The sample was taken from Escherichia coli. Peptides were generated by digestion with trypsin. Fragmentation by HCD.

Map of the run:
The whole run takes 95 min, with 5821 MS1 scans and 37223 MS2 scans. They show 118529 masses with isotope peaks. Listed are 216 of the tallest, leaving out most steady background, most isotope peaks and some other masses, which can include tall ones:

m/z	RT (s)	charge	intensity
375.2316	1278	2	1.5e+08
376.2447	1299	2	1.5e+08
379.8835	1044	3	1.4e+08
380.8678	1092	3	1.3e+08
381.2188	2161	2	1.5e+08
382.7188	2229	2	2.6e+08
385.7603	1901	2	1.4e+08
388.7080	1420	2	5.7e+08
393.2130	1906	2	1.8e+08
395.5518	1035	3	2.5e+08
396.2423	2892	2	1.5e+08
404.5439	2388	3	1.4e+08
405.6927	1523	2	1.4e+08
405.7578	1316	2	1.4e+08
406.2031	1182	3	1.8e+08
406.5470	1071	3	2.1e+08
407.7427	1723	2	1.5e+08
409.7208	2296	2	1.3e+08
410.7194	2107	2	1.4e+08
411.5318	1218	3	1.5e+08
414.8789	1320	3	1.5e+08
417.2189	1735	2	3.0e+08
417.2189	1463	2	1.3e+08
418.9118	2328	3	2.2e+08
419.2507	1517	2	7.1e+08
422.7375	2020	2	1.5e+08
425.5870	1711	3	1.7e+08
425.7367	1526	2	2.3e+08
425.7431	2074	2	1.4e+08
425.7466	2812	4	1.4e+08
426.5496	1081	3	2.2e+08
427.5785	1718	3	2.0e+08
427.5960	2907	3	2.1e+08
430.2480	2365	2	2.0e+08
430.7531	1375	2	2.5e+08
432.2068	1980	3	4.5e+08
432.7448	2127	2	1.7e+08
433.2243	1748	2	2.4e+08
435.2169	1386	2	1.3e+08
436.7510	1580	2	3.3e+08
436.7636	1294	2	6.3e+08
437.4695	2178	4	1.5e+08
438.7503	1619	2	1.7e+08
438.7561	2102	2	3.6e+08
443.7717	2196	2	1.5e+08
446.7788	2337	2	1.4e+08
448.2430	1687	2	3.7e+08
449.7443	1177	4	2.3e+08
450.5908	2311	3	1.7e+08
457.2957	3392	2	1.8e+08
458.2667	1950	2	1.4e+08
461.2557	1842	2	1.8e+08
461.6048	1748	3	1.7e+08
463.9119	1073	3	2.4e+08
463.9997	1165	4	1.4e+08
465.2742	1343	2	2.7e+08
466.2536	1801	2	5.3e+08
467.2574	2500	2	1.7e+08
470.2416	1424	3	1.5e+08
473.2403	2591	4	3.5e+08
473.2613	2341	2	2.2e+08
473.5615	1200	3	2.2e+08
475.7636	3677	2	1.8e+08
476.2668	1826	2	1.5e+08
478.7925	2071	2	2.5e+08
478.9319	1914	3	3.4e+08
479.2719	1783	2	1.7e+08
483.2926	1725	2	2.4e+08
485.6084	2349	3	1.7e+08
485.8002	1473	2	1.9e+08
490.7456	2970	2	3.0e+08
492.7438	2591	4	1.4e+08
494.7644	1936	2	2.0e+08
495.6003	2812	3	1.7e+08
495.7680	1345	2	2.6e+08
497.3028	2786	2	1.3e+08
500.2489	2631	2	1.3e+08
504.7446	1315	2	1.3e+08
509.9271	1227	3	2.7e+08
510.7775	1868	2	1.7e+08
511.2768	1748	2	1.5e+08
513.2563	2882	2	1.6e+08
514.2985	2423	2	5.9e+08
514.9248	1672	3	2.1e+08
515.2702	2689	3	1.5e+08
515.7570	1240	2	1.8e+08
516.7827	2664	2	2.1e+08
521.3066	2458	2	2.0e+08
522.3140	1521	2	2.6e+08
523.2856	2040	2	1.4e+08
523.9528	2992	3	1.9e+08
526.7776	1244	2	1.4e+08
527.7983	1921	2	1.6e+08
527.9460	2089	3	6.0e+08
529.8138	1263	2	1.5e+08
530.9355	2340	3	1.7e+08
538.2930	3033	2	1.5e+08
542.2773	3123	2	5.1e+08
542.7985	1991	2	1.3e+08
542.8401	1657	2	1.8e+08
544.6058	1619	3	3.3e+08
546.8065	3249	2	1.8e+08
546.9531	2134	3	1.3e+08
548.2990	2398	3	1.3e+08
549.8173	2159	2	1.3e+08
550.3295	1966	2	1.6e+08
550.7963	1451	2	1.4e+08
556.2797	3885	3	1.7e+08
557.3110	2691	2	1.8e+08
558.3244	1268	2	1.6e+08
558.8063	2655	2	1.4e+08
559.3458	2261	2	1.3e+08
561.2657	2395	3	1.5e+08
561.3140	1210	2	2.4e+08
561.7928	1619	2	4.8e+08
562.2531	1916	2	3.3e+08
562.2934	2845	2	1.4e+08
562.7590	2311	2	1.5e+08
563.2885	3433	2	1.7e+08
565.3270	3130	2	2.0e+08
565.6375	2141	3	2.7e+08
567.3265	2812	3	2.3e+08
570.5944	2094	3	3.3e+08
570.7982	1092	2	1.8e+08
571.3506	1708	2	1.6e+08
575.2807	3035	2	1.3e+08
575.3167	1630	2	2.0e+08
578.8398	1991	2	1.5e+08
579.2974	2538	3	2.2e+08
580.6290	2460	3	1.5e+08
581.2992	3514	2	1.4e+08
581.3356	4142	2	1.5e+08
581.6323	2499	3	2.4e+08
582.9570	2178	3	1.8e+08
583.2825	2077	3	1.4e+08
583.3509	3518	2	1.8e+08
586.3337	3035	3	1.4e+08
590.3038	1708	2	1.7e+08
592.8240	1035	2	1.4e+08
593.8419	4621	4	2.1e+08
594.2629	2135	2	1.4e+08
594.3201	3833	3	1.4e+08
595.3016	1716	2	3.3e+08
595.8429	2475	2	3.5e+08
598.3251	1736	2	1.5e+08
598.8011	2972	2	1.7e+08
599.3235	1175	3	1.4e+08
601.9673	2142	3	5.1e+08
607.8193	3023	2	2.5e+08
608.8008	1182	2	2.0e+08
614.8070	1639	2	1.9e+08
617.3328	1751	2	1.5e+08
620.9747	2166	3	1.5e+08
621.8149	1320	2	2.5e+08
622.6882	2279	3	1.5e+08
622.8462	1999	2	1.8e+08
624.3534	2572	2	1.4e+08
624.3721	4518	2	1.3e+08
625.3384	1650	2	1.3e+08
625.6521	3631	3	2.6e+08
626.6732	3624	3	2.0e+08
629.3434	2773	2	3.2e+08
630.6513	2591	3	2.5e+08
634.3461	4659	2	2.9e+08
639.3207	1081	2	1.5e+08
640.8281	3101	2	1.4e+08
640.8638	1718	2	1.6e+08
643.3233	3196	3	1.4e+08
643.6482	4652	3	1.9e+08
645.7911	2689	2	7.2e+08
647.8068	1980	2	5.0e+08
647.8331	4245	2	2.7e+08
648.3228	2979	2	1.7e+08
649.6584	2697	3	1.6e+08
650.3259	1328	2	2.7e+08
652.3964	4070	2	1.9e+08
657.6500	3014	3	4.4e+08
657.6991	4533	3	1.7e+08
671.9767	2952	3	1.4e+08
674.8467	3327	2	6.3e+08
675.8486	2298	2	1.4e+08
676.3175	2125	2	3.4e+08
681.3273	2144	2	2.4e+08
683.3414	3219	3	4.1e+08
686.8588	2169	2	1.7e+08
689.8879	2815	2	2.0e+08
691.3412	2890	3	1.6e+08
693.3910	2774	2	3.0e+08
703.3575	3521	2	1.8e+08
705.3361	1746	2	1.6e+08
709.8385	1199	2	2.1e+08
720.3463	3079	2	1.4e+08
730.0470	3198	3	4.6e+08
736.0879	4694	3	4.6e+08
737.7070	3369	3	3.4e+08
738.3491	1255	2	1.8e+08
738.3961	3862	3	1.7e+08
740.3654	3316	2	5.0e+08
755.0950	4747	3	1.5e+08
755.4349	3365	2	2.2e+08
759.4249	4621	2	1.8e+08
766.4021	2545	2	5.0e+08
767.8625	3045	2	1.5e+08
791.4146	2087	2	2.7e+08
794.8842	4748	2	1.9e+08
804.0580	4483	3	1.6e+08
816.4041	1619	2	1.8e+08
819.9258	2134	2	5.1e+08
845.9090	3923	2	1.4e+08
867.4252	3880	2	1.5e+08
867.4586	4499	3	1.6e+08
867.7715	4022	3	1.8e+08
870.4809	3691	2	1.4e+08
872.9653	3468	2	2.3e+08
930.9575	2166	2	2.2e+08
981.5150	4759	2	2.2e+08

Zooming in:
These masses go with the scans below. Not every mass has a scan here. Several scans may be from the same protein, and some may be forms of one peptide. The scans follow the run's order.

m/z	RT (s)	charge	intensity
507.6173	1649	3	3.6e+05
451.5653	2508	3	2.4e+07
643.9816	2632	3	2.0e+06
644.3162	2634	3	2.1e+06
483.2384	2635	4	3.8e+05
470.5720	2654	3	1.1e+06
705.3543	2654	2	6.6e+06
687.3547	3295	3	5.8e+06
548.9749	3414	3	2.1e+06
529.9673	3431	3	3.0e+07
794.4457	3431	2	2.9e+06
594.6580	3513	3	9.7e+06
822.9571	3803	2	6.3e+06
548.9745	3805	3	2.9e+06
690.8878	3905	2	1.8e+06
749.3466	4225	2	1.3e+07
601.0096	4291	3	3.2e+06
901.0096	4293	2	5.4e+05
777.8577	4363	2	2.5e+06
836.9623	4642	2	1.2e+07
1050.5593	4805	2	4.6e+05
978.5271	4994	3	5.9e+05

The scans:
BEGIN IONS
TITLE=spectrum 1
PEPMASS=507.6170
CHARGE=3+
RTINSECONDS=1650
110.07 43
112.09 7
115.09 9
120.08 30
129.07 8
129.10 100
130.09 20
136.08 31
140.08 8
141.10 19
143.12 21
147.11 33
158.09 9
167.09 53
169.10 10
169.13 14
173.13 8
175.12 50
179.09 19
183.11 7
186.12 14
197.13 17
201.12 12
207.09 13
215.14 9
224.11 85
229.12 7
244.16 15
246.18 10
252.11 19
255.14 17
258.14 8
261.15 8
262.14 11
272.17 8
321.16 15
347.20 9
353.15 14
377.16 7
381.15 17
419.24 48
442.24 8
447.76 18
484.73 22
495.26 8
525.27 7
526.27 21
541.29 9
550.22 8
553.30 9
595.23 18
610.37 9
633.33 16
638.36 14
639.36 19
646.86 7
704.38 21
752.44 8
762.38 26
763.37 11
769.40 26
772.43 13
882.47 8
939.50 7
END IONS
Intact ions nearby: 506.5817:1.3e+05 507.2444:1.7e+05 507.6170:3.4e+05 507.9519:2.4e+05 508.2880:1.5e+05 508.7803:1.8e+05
Candidate: LDGRPVMIIGH[Carbamidomethyl]QK
Assignment confidence: 0.75
Could also be: none in contention
From: Acetyl-coenzyme A carboxylase carboxyl transferase subunit alpha (accA, P0ABD6), if the peptide is right
Explained peaks:
129.10	y1-H2O
110.07	imm(H)
147.11	y1
769.40	b7
704.38	y12²⁺
526.27	y4
130.09	y1-NH3
639.36	y5
638.36	b6
201.12	a2
610.37	a6
442.24	b4
752.44	y6
258.14	a3
229.12	b2
112.09	imm(R-NH3)
646.86	y11²⁺

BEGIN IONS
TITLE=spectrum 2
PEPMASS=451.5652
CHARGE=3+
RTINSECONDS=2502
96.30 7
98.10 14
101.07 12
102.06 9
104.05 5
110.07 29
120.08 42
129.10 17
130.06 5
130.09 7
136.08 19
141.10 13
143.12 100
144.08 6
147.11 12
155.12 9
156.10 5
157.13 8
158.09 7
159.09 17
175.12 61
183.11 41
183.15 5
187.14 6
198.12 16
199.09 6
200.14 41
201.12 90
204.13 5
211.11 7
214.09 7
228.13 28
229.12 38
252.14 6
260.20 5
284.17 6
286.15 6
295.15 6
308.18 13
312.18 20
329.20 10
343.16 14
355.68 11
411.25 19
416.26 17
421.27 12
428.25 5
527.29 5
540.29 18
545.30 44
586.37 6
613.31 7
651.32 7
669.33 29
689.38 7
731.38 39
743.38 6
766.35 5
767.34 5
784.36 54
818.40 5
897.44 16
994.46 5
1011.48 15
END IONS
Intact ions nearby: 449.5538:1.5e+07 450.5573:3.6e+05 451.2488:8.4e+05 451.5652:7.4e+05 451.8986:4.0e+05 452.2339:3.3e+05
Candidate: LDINIDEEVHR
Assignment confidence: 0.99
Could also be: none in contention
From: Acetyl-coenzyme A carboxylase carboxyl transferase subunit alpha (accA, P0ABD6)
Explained peaks:
201.12	a2
175.12	y1
784.36	y6
229.12	b2
669.33	y5
110.07	imm(H)
312.18	y2
411.25	y3
540.29	y4
897.44	y7
1011.48	y8
343.16	DIN internal
102.06	imm(E)
651.32	y5-H2O
211.11	b2-H2O
158.09	y1-NH3
295.15	y2-NH3
994.46	y8-NH3
767.34	y6-NH3
766.35	y6-H2O

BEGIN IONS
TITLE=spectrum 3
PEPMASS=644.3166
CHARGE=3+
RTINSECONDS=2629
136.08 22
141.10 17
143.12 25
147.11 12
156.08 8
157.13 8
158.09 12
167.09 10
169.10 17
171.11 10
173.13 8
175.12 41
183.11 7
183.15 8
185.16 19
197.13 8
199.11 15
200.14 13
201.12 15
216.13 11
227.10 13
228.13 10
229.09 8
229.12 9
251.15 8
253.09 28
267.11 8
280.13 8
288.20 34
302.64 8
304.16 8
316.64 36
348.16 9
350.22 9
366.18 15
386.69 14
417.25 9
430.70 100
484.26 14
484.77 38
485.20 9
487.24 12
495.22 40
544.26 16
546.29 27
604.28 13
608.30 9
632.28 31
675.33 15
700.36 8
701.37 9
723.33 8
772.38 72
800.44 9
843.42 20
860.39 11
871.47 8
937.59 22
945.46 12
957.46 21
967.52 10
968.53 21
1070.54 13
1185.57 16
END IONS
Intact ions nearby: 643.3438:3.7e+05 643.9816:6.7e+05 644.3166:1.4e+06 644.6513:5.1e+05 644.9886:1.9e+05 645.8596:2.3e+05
Candidate: HDIEHIDLNAPEEEIR selected as M+1
Assignment confidence: 0.99
Could also be: none in contention
From: UPF0053 protein YegH (yegH, P76389)
Explained peaks:
430.70	b7²⁺
772.38	y6
175.12	y1
495.22	b4
316.64	b5²⁺
288.20	y2
632.28	b5
253.09	b2
546.29	y4
957.46	y8
843.42	y7
169.10	AP internal
141.10	AP-CO internal
544.26	b9²⁺
1185.57	y10
201.12	DI-CO internal
199.11	PE-CO internal
675.33	y5
366.18	b3
386.69	y6²⁺
227.10	PE internal
604.28	a5
200.14	LN-CO internal
1070.54	y9
487.24	b8²⁺
158.09	y1-NH3
860.39	b7
228.13	LN internal
417.25	y3
229.12	DI internal
348.16	b3-H2O
251.15	HI internal
267.11	EH internal

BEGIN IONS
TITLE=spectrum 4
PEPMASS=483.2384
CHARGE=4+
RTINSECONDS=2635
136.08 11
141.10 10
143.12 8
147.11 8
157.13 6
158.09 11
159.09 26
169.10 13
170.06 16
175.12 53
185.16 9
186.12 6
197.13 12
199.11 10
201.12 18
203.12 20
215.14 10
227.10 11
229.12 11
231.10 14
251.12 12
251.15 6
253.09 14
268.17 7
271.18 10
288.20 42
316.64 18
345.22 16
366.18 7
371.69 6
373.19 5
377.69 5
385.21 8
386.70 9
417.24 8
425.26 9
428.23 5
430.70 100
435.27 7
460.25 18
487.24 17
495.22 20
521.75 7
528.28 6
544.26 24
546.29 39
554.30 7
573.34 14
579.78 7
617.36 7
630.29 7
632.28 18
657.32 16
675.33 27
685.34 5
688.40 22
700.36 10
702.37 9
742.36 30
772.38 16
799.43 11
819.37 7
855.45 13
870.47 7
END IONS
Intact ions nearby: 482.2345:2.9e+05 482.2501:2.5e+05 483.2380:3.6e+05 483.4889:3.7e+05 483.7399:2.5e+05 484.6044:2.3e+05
Candidate: HDIEHIDLNAPEEEIR
Assignment confidence: 0.99
Could also be: none in contention
From: UPF0053 protein YegH (yegH, P76389)
Explained peaks:
430.70	b7²⁺
175.12	y1
288.20	y2
546.29	y4
675.33	y5
544.26	b9²⁺
495.22	b4
632.28	b5
201.12	DI-CO internal
316.64	b5²⁺
487.24	b8²⁺
657.32	y5-H2O
772.38	y6
253.09	b2
169.10	AP internal
227.10	PE internal
229.12	DI internal
158.09	y1-NH3
271.18	y2-NH3
199.11	PE-CO internal
141.10	AP-CO internal
386.70	y6²⁺
417.24	y3
579.78	b10²⁺
366.18	b3
528.28	y4-H2O
251.15	HI internal
377.69	y6-H2O²⁺
373.19	b6²⁺

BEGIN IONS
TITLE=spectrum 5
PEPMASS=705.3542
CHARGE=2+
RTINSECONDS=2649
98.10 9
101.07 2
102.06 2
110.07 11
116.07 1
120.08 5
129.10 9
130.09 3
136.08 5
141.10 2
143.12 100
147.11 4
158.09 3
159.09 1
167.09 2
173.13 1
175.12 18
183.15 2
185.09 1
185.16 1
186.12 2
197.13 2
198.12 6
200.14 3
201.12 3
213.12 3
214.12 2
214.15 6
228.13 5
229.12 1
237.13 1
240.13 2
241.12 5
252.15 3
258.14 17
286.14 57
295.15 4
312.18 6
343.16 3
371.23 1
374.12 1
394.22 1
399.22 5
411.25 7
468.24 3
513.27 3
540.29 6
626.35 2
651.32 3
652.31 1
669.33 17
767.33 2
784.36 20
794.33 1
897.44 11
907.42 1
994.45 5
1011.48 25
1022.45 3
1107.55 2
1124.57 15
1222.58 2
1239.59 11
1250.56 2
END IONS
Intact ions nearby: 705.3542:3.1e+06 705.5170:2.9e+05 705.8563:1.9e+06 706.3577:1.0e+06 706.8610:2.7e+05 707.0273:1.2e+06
Relative to scan 2, the neutral mass is about 57.02 Da heavier. Shared peaks include that scan's y1, y2, y3, y4, y5, y6, y7 and y8. Shifted by that mass: that scan's b2 to 286.14.
Candidate: [Carbamidomethyl]-LDINIDEEVHR
Assignment confidence: 0.90
Could also be: none in contention
From: Acetyl-coenzyme A carboxylase carboxyl transferase subunit alpha (accA, P0ABD6)
Explained peaks:
143.12	a1
286.14	b2
1011.48	y8
784.36	y6
175.12	y1
669.33	y5
258.14	a2
1124.57	y9
1239.59	y10
897.44	y7
110.07	imm(H)
411.25	y3
540.29	y4
312.18	y2
399.22	b3
228.13	IN internal
994.45	y8-NH3
295.15	y2-NH3
158.09	y1-NH3
200.14	IN-CO internal
201.12	DI-CO internal
513.27	b4
651.32	y5-H2O
343.16	DIN internal
626.35	b5
767.33	y6-NH3
102.06	imm(E)
1222.58	y10-NH3
237.13	VH internal
374.12	DEE internal
371.23	a3
229.12	DI internal
394.22	y3-NH3

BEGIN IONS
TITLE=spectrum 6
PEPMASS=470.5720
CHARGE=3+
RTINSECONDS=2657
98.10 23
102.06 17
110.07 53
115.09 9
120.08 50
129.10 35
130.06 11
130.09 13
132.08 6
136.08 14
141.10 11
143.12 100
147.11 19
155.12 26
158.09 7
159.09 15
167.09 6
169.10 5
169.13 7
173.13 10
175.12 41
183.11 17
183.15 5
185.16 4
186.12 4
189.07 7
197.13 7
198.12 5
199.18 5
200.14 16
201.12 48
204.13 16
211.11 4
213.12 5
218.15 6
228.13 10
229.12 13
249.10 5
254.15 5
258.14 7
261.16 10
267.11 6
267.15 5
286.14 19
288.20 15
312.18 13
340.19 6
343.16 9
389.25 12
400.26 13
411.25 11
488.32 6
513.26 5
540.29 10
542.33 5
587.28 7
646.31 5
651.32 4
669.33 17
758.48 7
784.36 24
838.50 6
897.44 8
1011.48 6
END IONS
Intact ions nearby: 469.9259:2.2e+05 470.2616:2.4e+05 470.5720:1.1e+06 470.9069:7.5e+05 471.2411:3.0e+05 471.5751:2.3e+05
Same neutral mass as scan 5, at another charge and at about the same time. Shared peaks include scan 5's y1, y2, y3, y4, y5, y6, y7 and y8.
Candidate: [Carbamidomethyl]-LDINIDEEVHR
Assignment confidence: 0.65
Could also be: none in contention
From: Acetyl-coenzyme A carboxylase carboxyl transferase subunit alpha (accA, P0ABD6), if the peptide is right
Explained peaks:
143.12	a1
110.07	imm(H)
175.12	y1
784.36	y6
286.14	b2
669.33	y5
102.06	imm(E)
312.18	y2
411.25	y3
540.29	y4
343.16	DIN internal
897.44	y7
258.14	a2
158.09	y1-NH3
1011.48	y8
513.26	b4
651.32	y5-H2O

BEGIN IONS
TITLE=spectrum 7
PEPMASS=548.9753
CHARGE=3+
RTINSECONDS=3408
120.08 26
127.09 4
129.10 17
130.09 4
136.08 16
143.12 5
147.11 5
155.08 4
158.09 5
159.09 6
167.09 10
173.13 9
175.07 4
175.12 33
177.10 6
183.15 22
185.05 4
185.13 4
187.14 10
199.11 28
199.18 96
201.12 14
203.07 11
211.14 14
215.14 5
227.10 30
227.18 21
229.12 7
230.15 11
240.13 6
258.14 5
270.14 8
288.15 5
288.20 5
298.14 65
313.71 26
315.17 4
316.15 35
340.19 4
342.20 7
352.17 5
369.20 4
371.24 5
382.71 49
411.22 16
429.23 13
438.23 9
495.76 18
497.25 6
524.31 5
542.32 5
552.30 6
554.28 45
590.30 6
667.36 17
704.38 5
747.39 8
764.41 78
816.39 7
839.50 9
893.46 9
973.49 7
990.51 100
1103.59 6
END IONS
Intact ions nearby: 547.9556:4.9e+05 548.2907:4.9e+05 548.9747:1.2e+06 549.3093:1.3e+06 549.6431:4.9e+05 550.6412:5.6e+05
Candidate: LIDSIIPEPLGGAH[Carbamidomethyl]R
Assignment confidence: 0.90
Could also be: none in contention
From: Acetyl-coenzyme A carboxylase carboxyl transferase subunit alpha (accA, P0ABD6)
Explained peaks:
990.51	y9
199.18	a2
764.41	y7
298.14	IDS-H2O internal
382.71	y7²⁺
554.28	y5
316.15	IDS internal
175.12	y1
227.10	PE internal
199.11	PE-CO internal
183.15	IP-CO internal
227.18	b2
495.76	y9²⁺
667.36	y6
411.22	b4-H2O
211.14	IP internal
201.12	SI internal
429.23	b4
203.07	DS internal
438.23	y8-H2O²⁺
173.13	SI-CO internal
893.46	y8
747.39	y7-NH3
229.12	ID internal
342.20	b3
973.49	y9-NH3
1103.59	y10
497.25	y4
552.30	y10²⁺
590.30	PLGGAH[Carbamidomethyl] internal
352.17	y2-NH3
158.09	y1-NH3
524.31	b5-H2O
542.32	b5
185.05	DS-H2O internal
340.19	IPE internal
369.20	y2
175.07	DS-CO internal

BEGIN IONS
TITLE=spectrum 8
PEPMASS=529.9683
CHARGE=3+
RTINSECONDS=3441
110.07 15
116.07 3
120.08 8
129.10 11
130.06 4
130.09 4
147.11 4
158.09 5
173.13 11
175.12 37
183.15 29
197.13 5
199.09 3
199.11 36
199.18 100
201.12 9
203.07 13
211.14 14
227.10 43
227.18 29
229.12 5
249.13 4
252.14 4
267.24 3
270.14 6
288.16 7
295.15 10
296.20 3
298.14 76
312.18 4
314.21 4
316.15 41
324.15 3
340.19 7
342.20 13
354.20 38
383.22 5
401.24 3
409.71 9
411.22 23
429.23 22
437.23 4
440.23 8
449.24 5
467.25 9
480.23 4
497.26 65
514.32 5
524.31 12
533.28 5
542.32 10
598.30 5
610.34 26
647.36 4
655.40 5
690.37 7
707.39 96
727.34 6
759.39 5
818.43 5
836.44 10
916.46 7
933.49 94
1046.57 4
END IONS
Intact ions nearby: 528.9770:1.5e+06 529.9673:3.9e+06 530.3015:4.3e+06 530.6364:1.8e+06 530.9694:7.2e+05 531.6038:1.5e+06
Relative to scan 7, this peptide measures about 57.02 Da lighter. Shared peaks include that scan's b2, b3, b4, b5 and y1. Moved by the same mass: that scan's y2 to 312.18, y4 to 440.23, y5 to 497.26, y6 to 610.34, y7 to 707.39.
Candidate: LIDSIIPEPLGGAHR
Assignment confidence: 0.99
Could also be: none in contention
From: Acetyl-coenzyme A carboxylase carboxyl transferase subunit alpha (accA, P0ABD6)
Explained peaks:
199.18	a2
707.39	y7
933.49	y9
298.14	IDS-H2O internal
497.26	y5
227.10	PE internal
316.15	IDS internal
354.20	y7²⁺
175.12	y1
199.11	PE-CO internal
183.15	IP-CO internal
227.18	b2
610.34	y6
411.22	b4-H2O
429.23	b4
110.07	imm(H)
211.14	IP internal
203.07	DS internal
342.20	b3
524.31	b5-H2O
173.13	SI-CO internal
836.44	y8
542.32	b5
295.15	y2-NH3
467.25	y9²⁺
409.71	y8-H2O²⁺
201.12	SI internal
440.23	y4
340.19	IPE internal
690.37	y7-NH3
916.46	y9-NH3
158.09	y1-NH3
229.12	ID internal
533.28	PLGGAH internal
818.43	y8-H2O
655.40	b6
514.32	a5
480.23	y5-NH3
1046.57	y10
314.21	a3
312.18	y2
249.13	y5²⁺
401.24	a4
324.15	PEP internal

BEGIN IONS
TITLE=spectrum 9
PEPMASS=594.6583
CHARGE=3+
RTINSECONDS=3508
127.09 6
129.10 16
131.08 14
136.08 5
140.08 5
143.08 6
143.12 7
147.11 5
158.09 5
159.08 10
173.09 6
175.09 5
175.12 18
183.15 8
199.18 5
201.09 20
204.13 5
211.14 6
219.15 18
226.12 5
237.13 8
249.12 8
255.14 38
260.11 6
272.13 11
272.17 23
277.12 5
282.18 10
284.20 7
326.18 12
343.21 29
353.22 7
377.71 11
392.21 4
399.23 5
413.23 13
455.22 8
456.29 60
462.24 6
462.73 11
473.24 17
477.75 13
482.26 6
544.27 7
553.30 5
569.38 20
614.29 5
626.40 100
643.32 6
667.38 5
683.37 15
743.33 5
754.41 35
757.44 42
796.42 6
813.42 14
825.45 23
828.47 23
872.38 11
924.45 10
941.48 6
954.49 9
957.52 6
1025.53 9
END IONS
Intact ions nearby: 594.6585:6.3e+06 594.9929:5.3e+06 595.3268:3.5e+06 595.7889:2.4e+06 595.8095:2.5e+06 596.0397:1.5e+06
Candidate: SADKAPLAAEAMGIIAPR
Assignment confidence: 0.99
Could also be: none in contention
From: Acetyl-coenzyme A carboxylase carboxyl transferase subunit alpha (accA, P0ABD6)
Explained peaks:
626.40	y6
456.29	y4
757.44	y7
255.14	y2-NH3
754.41	b8
343.21	y3
828.47	y8
825.45	b9
272.17	y2
569.38	y5
201.09	AE internal
175.12	y1
473.24	b5
683.37	b7
131.08	a2
477.75	b10²⁺
413.23	b9²⁺
326.18	y3-NH3
377.71	b8²⁺
272.13	AAE internal
159.08	b2
282.18	APL internal
954.49	b10
1025.53	b11
183.15	PL-CO internal
455.22	b5-H2O
353.22	APLA internal
284.20	GII internal
173.09	AE-CO internal
211.14	PL internal
957.52	y9
143.08	AA internal
260.11	AMG internal
482.26	PLAAE internal
158.09	y1-NH3
553.30	PLAAEA internal

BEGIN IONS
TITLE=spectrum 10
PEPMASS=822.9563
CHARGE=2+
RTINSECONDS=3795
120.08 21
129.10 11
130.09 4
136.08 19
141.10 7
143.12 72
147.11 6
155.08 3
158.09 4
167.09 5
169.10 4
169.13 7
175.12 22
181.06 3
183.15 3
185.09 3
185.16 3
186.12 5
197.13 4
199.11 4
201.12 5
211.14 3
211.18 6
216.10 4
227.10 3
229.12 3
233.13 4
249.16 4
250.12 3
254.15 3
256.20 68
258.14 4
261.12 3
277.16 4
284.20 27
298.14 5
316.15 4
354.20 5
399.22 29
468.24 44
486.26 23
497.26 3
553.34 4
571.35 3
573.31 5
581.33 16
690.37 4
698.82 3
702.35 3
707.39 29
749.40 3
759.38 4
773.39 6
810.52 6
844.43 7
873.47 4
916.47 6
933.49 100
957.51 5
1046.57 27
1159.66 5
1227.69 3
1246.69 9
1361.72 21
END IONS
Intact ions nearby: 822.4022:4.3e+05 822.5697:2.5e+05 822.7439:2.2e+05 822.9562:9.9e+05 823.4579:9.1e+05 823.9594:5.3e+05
Relative to scan 8, the neutral mass is about 57.01 Da heavier. Recurring here: that scan's y1, y5, y7, y7²⁺, y9 and y10. Shifted by that mass: that scan's b2 to 284.20, b3 to 399.22, b4 to 486.26.
Candidate: [Carbamidomethyl]-LIDSIIPEPLGGAHR
Assignment confidence: 0.75
Could also be: none in contention
From: Acetyl-coenzyme A carboxylase carboxyl transferase subunit alpha (accA, P0ABD6), if the peptide is right
Explained peaks:
933.49	y9
143.12	a1
256.20	a2
468.24	b4-H2O
399.22	b3
707.39	y7
1046.57	y10
284.20	b2
486.26	b4
175.12	y1
1361.72	y13
581.33	b5-H2O
1246.69	y12
916.47	y9-NH3
201.12	SI internal
298.14	IDS-H2O internal
354.20	y7²⁺
1159.66	y11
199.11	PE-CO internal
158.09	y1-NH3
316.15	IDS internal
690.37	y7-NH3
227.10	PE internal
183.15	IP-CO internal
229.12	ID internal
497.26	y5
211.14	IP internal

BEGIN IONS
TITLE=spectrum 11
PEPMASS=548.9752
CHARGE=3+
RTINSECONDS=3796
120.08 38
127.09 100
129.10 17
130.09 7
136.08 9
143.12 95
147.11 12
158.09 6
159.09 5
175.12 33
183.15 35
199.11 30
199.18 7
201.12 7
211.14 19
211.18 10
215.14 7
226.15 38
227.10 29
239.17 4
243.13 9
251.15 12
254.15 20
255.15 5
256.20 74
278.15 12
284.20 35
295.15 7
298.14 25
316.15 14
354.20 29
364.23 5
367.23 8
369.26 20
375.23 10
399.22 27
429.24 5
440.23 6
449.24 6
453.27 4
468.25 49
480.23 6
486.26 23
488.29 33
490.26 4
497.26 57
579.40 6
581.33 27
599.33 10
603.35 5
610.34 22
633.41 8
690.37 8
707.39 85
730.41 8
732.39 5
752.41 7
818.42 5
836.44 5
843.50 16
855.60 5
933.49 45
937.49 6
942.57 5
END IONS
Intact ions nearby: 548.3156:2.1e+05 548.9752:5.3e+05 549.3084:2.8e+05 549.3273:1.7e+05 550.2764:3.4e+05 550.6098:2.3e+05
Compared with scan 8, the neutral mass is about 57.02 Da heavier. Shared peaks include that scan's y1, y4, y5, y6, y7, y7²⁺, y8 and y9. Moved by the same mass: scan 8's b2 to 284.20, b3 to 399.22, b4 to 486.26, b5 to 599.33.
Candidate: [Carbamidomethyl]-LIDSIIPEPLGGAHR
Assignment confidence: 0.75
Could also be: none in contention
From: Acetyl-coenzyme A carboxylase carboxyl transferase subunit alpha (accA, P0ABD6), if the peptide is right
Explained peaks:
143.12	a1
707.39	y7
256.20	a2
497.26	y5
468.25	b4-H2O
933.49	y9
183.15	IP-CO internal
284.20	b2
175.12	y1
199.11	PE-CO internal
227.10	PE internal
354.20	y7²⁺
581.33	b5-H2O
399.22	b3
298.14	IDS-H2O internal
486.26	b4
610.34	y6
211.14	IP internal
316.15	IDS internal
599.33	b5
201.12	SI internal
295.15	y2-NH3
440.23	y4
158.09	y1-NH3
480.23	y5-NH3
836.44	y8
818.42	y8-H2O
453.27	IIPE internal

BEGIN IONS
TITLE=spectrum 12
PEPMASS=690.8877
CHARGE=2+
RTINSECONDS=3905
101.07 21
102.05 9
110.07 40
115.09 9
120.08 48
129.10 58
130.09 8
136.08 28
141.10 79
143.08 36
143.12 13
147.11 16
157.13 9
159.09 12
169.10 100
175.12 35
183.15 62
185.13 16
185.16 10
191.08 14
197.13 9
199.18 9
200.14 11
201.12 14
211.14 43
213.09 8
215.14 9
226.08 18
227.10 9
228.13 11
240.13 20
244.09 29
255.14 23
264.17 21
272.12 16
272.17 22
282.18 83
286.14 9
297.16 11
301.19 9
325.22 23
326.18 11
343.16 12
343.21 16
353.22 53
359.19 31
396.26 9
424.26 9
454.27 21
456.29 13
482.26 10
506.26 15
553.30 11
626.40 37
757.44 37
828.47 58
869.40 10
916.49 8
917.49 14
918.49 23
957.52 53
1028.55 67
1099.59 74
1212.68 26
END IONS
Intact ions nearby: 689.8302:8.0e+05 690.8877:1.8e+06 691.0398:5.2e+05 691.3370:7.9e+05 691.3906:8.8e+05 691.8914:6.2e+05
Compared with scan 9, this peptide measures about 401.19 Da lighter. Shared peaks include that scan's y1, y2, y3, y4, y6, y7, y8 and y9. Moved by the same mass: that scan's b7 to 282.18 (b3 here), b8 to 353.22 (b4 here), b9 to 424.26 (b5 here), b10 to 553.30 (b6 here).
Candidate: APLAAEAMGIIAPR
Assignment confidence: 0.99
Could also be: none in contention
From: Acetyl-coenzyme A carboxylase carboxyl transferase subunit alpha (accA, P0ABD6)
Explained peaks:
169.10	b2
282.18	b3
141.10	a2
1099.59	y11
1028.55	y10
183.15	PL-CO internal
828.47	y8
957.52	y9
353.22	b4
211.14	PL internal
626.40	y6
757.44	y7
143.08	AA internal
175.12	y1
1212.68	y12
325.22	a4
255.14	y2-NH3
272.17	y2
264.17	b3-H2O
272.12	AAE internal
343.21	y3
185.13	LA internal
456.29	y4
343.16	AAEA internal
326.18	y3-NH3
553.30	b6
482.26	PLAAE internal
102.05	imm(E)
396.26	a5
157.13	LA-CO internal
115.09	AA-CO internal
424.26	b5

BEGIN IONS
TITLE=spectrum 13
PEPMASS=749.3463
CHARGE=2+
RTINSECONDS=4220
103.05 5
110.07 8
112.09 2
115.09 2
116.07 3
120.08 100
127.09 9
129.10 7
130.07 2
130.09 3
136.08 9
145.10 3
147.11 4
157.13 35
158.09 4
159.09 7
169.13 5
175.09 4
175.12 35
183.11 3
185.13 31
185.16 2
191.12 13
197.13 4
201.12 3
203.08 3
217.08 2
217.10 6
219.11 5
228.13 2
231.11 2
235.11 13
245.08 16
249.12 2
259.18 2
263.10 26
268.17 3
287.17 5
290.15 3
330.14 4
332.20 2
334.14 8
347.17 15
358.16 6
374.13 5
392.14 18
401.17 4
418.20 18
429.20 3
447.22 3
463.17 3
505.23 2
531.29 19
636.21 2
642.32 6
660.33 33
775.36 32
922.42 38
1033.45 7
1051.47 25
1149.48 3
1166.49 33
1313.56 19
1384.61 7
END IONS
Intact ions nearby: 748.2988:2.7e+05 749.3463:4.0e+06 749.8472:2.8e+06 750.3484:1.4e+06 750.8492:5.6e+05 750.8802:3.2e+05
Candidate: LAFDEFDELAGDR
Assignment confidence: 0.99
Could also be: none in contention
From: Acetyl-coenzyme A carboxylase carboxyl transferase subunit alpha (accA, P0ABD6)
Explained peaks:
120.08	imm(F)
922.42	y8
157.13	a2
175.12	y1
1166.49	y10
660.33	y6
775.36	y7
185.13	b2
263.10	FD internal
1051.47	y9
531.29	y5
1313.56	y11
392.14	FDE internal
418.20	y4
245.08	DE internal
347.17	y3
235.11	FD-CO internal
191.12	AF-CO internal
334.14	AFD internal
1033.45	y9-H2O
1384.61	y12
358.16	DEL internal
642.32	y6-H2O
219.11	AF internal
374.13	FDE-H2O internal
401.17	y4-NH3
158.09	y1-NH3
330.14	y3-NH3
447.22	b4
1149.48	y10-NH3
290.15	y2
429.20	DELA internal
505.23	FDEL internal
112.09	imm(R-NH3)
332.20	b3

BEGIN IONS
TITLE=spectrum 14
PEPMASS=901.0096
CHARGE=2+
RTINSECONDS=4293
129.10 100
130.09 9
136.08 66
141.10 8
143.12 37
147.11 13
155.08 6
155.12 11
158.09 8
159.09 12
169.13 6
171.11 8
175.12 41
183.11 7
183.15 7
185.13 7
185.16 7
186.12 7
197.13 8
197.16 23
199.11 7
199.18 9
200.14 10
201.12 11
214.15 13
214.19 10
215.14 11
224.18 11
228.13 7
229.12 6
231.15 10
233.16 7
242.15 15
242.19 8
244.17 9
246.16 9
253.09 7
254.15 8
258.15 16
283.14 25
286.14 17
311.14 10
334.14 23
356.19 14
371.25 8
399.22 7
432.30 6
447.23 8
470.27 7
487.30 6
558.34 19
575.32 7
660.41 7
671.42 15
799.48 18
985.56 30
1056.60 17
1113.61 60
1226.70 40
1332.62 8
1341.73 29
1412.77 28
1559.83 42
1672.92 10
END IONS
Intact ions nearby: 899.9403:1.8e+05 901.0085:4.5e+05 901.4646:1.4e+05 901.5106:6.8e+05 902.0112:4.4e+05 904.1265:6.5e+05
Candidate: KIFADLGAWQIAQLAR
Assignment confidence: 0.99
Could also be: none in contention
From: Acetyl-coenzyme A carboxylase carboxyl transferase subunit alpha (accA, P0ABD6)
Explained peaks:
1113.61	y10
1559.83	y14
175.12	y1
1226.70	y11
143.12	LG-CO internal
985.56	y8
1341.73	y12
1412.77	y13
334.14	FAD internal
558.34	y5
799.48	y7
286.14	DLG internal
1056.60	y9
671.42	y6
242.15	QI internal
214.15	QI-CO internal
159.09	imm(W)
201.12	DL-CO internal
224.18	b2-H2O
214.19	a2
1672.92	y15
246.16	y2
158.09	y1-NH3
371.25	b3-H2O
447.23	IFAD internal
242.19	b2
171.11	LG internal
470.27	y4-NH3
575.32	b5
185.13	IA internal
487.30	y4
229.12	DL internal

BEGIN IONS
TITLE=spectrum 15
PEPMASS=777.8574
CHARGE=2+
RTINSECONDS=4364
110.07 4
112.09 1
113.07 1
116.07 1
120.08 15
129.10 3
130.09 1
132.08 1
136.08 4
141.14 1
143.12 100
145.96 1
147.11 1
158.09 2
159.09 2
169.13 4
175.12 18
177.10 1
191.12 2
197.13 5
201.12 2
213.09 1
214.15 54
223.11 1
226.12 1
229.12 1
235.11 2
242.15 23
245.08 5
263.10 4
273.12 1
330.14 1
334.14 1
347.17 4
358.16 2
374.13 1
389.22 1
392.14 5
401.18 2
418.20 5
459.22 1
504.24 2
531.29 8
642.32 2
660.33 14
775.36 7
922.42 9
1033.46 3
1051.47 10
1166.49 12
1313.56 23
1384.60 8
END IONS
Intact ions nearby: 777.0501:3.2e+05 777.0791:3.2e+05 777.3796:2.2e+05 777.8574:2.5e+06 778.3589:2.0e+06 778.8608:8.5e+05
Relative to scan 13, the neutral mass is about 57.02 Da heavier. The peaks in common include that scan's y5, y6, y7, y8, y9, y10, y11 and y12. Shifted by that mass: scan 13's b2 to 242.15, b3 to 389.22, b4 to 504.24.
Candidate: [Carbamidomethyl]-LAFDEFDELAGDR
Assignment confidence: 0.85
Could also be: none in contention
From: Acetyl-coenzyme A carboxylase carboxyl transferase subunit alpha (accA, P0ABD6)
Explained peaks:
143.12	a1
214.15	a2
242.15	b2
1313.56	y11
175.12	y1
120.08	imm(F)
660.33	y6
1166.49	y10
1051.47	y9
922.42	y8
1384.60	y12
531.29	y5
775.36	y7
418.20	y4
392.14	FDE internal
245.08	DE internal
263.10	FD internal
347.17	y3
1033.46	y9-H2O
158.09	y1-NH3
358.16	DEL internal
504.24	b4
401.18	y4-NH3
642.32	y6-H2O
235.11	FD-CO internal
334.14	AFD internal
374.13	FDE-H2O internal
112.09	imm(R-NH3)
330.14	y3-NH3
273.12	y2-NH3
389.22	b3

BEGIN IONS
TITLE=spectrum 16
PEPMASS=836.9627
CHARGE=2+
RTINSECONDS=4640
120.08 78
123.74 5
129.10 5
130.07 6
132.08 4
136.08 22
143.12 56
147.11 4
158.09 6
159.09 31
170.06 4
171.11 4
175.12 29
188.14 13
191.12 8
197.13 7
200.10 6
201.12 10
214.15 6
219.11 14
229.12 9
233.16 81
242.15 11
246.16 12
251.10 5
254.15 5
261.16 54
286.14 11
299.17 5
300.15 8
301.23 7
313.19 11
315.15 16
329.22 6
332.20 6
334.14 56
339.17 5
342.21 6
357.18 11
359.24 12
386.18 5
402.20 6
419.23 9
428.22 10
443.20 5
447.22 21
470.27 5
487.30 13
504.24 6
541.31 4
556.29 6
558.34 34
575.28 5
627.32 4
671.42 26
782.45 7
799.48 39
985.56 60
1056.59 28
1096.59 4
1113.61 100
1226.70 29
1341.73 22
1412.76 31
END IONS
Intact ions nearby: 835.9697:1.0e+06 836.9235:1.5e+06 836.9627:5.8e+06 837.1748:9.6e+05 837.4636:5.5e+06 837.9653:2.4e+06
Compared with scan 14, this peptide measures about 128.09 Da lighter. The peaks in common include scan 14's y6, y7, y8, y9, y10, y11, y12 and y13. Moved by the same mass: scan 14's b5 to 447.22 (b4 here).
Candidate: IFADLGAWQIAQLAR
Assignment confidence: 0.99
Could also be: none in contention
From: Acetyl-coenzyme A carboxylase carboxyl transferase subunit alpha (accA, P0ABD6)
Explained peaks:
1113.61	y10
233.16	a2
120.08	imm(F)
985.56	y8
143.12	LG-CO internal
334.14	FAD internal
261.16	b2
799.48	y7
558.34	y5
159.09	imm(W)
1412.76	y13
1226.70	y11
175.12	y1
1056.59	y9
671.42	y6
1341.73	y12
447.22	b4
315.15	WQ internal
219.11	FA internal
487.30	y4
246.16	y2
359.24	y3
242.15	QI internal
313.19	QIA internal
357.18	ADLG internal
286.14	DLG internal
419.23	a4
300.15	ADL internal
191.12	FA-CO internal
782.45	y7-NH3
332.20	b3
200.10	AQ internal
214.15	QI-CO internal
158.09	y1-NH3
470.27	y4-NH3
443.20	GAWQ internal
386.18	AWQ internal
171.11	LG internal
541.31	y5-NH3
1096.59	y10-NH3

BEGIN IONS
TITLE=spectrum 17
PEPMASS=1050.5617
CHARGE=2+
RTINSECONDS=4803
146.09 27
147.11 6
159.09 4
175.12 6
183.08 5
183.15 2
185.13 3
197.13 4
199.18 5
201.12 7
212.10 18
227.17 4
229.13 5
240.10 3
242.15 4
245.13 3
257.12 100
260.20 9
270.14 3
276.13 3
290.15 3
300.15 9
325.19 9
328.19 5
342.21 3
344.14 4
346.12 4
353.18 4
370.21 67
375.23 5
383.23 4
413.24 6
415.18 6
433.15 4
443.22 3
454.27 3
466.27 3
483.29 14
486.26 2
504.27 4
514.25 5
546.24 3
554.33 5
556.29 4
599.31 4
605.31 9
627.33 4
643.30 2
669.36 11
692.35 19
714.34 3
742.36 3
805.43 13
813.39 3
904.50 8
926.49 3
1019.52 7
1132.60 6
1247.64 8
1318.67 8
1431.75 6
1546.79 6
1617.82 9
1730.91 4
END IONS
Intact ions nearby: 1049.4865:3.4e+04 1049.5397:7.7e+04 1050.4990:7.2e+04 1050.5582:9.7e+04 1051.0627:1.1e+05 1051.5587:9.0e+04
Candidate: [Carbamidomethyl]-AQLLADLADLDVLSTEDLK
Assignment confidence: 0.70
Could also be: none in contention
From: Acetyl-coenzyme A carboxylase carboxyl transferase subunit alpha (accA, P0ABD6), if the peptide is right
Explained peaks:
257.12	b2
370.21	b3
692.35	y6
483.29	b4
805.43	y7
669.36	b6
300.15	LAD internal
260.20	y2
1617.82	y15
605.31	y5
904.50	y8
1318.67	y12
1247.64	y11
1019.52	y9
201.12	LS internal
1132.60	y10
415.18	DLAD internal
413.24	LLAD internal
147.11	y1
1546.79	y14
1431.75	y13
229.13	a2
328.19	LDV internal
375.23	y3
554.33	b5
199.18	LL-CO internal
1730.91	y16
433.15	STED internal
242.15	QL internal
227.17	LL internal
344.14	DLD internal
353.18	b3-NH3
504.27	y4
346.12	TED internal
240.10	b2-NH3
342.21	a3
443.22	DLDV internal
466.27	b4-NH3
185.13	LA internal
486.26	y4-H2O

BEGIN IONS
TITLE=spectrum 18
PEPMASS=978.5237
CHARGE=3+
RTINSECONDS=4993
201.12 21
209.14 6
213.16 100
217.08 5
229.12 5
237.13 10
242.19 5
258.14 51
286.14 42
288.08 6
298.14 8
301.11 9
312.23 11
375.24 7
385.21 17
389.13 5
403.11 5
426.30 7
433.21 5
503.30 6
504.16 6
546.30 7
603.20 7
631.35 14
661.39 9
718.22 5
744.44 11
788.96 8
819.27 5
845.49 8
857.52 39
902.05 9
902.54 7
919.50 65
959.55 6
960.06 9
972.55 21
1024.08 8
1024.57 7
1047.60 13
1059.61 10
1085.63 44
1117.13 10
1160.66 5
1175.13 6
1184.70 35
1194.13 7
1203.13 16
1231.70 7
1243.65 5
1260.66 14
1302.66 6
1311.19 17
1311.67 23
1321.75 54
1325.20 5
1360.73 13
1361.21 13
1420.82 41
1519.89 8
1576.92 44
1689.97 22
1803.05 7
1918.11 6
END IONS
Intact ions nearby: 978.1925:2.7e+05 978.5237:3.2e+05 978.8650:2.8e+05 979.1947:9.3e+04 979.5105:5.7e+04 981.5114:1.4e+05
Candidate: LVVTDGDDAEDLLGVVHVIDLLQQSLR selected as M+1
Assignment confidence: 0.99
Could also be: none in contention
From: UPF0053 protein YegH (yegH, P76389)
Explained peaks:
213.16	b2
1321.75	y11
1576.92	y14
1085.63	y9
1420.82	y12
857.52	y7
1184.70	y10
972.55	y8
201.12	VT internal
1311.19	y24²⁺
1203.13	y22²⁺
631.35	y5
1260.66	y23²⁺
312.23	b3
744.44	y6
1059.61	y19²⁺
1117.13	y20²⁺
237.13	VH internal
960.06	y17²⁺+i
661.39	y11²⁺
902.05	y16²⁺
788.96	y14²⁺
1519.89	y13
1024.08	y18²⁺
1194.13	y22-H2O²⁺
375.24	y3
288.08	DGD internal
209.14	VH-CO internal
503.30	y4
959.55	y17²⁺
1918.11	y17
1302.66	y24-NH3²⁺
403.11	DGDD internal
229.12	DL internal
217.08	TD internal
389.13	TDGD internal

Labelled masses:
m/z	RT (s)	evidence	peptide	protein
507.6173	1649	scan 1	LDGRPVMIIGH[Carbamidomethyl]QK (uncertain)	accA, if the peptide is right
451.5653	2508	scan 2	LDINIDEEVHR	accA
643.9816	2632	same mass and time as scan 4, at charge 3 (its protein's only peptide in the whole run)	HDIEHIDLNAPEEEIR	yegH (rests on one peptide)
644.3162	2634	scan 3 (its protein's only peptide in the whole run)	HDIEHIDLNAPEEEIR selected as M+1	yegH (rests on one peptide)
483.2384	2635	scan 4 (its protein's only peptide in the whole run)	HDIEHIDLNAPEEEIR	yegH (rests on one peptide)
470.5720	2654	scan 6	[Carbamidomethyl]-LDINIDEEVHR (uncertain)	accA, if the peptide is right
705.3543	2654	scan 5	[Carbamidomethyl]-LDINIDEEVHR	accA
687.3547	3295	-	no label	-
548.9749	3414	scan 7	LIDSIIPEPLGGAH[Carbamidomethyl]R	accA
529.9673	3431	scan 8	LIDSIIPEPLGGAHR	accA
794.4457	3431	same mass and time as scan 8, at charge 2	LIDSIIPEPLGGAHR	accA
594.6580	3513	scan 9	SADKAPLAAEAMGIIAPR	accA
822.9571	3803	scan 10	[Carbamidomethyl]-LIDSIIPEPLGGAHR (uncertain)	accA, if the peptide is right
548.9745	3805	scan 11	[Carbamidomethyl]-LIDSIIPEPLGGAHR (uncertain)	accA, if the peptide is right
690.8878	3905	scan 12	APLAAEAMGIIAPR	accA
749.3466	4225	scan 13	LAFDEFDELAGDR	accA
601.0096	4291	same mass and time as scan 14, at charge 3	KIFADLGAWQIAQLAR	accA
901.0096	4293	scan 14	KIFADLGAWQIAQLAR	accA
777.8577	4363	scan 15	[Carbamidomethyl]-LAFDEFDELAGDR	accA
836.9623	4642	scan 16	IFADLGAWQIAQLAR	accA
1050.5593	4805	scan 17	[Carbamidomethyl]-AQLLADLADLDVLSTEDLK (uncertain)	accA, if the peptide is right
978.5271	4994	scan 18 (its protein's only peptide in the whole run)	LVVTDGDDAEDLLGVVHVIDLLQQSLR selected as M+1	yegH (rests on one peptide)

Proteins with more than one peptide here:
- Scans 2, 5, 7, 8, 9, 12, 13, 14, 15 and 16: 7 peptides of Acetyl-coenzyme A carboxylase carboxyl transferase subunit alpha (accA, P0ABD6). These scans cover residues 32-42, 53-68, 81-93, 240-257 and 263-277 of its 319 residues. Scans 1, 6, 10, 11 and 17 may belong here too.
- Scans 3, 4 and 18: 2 peptides of UPF0053 protein YegH (yegH, P76389). These scans cover residues 310-325 and 336-362 of its 527 residues.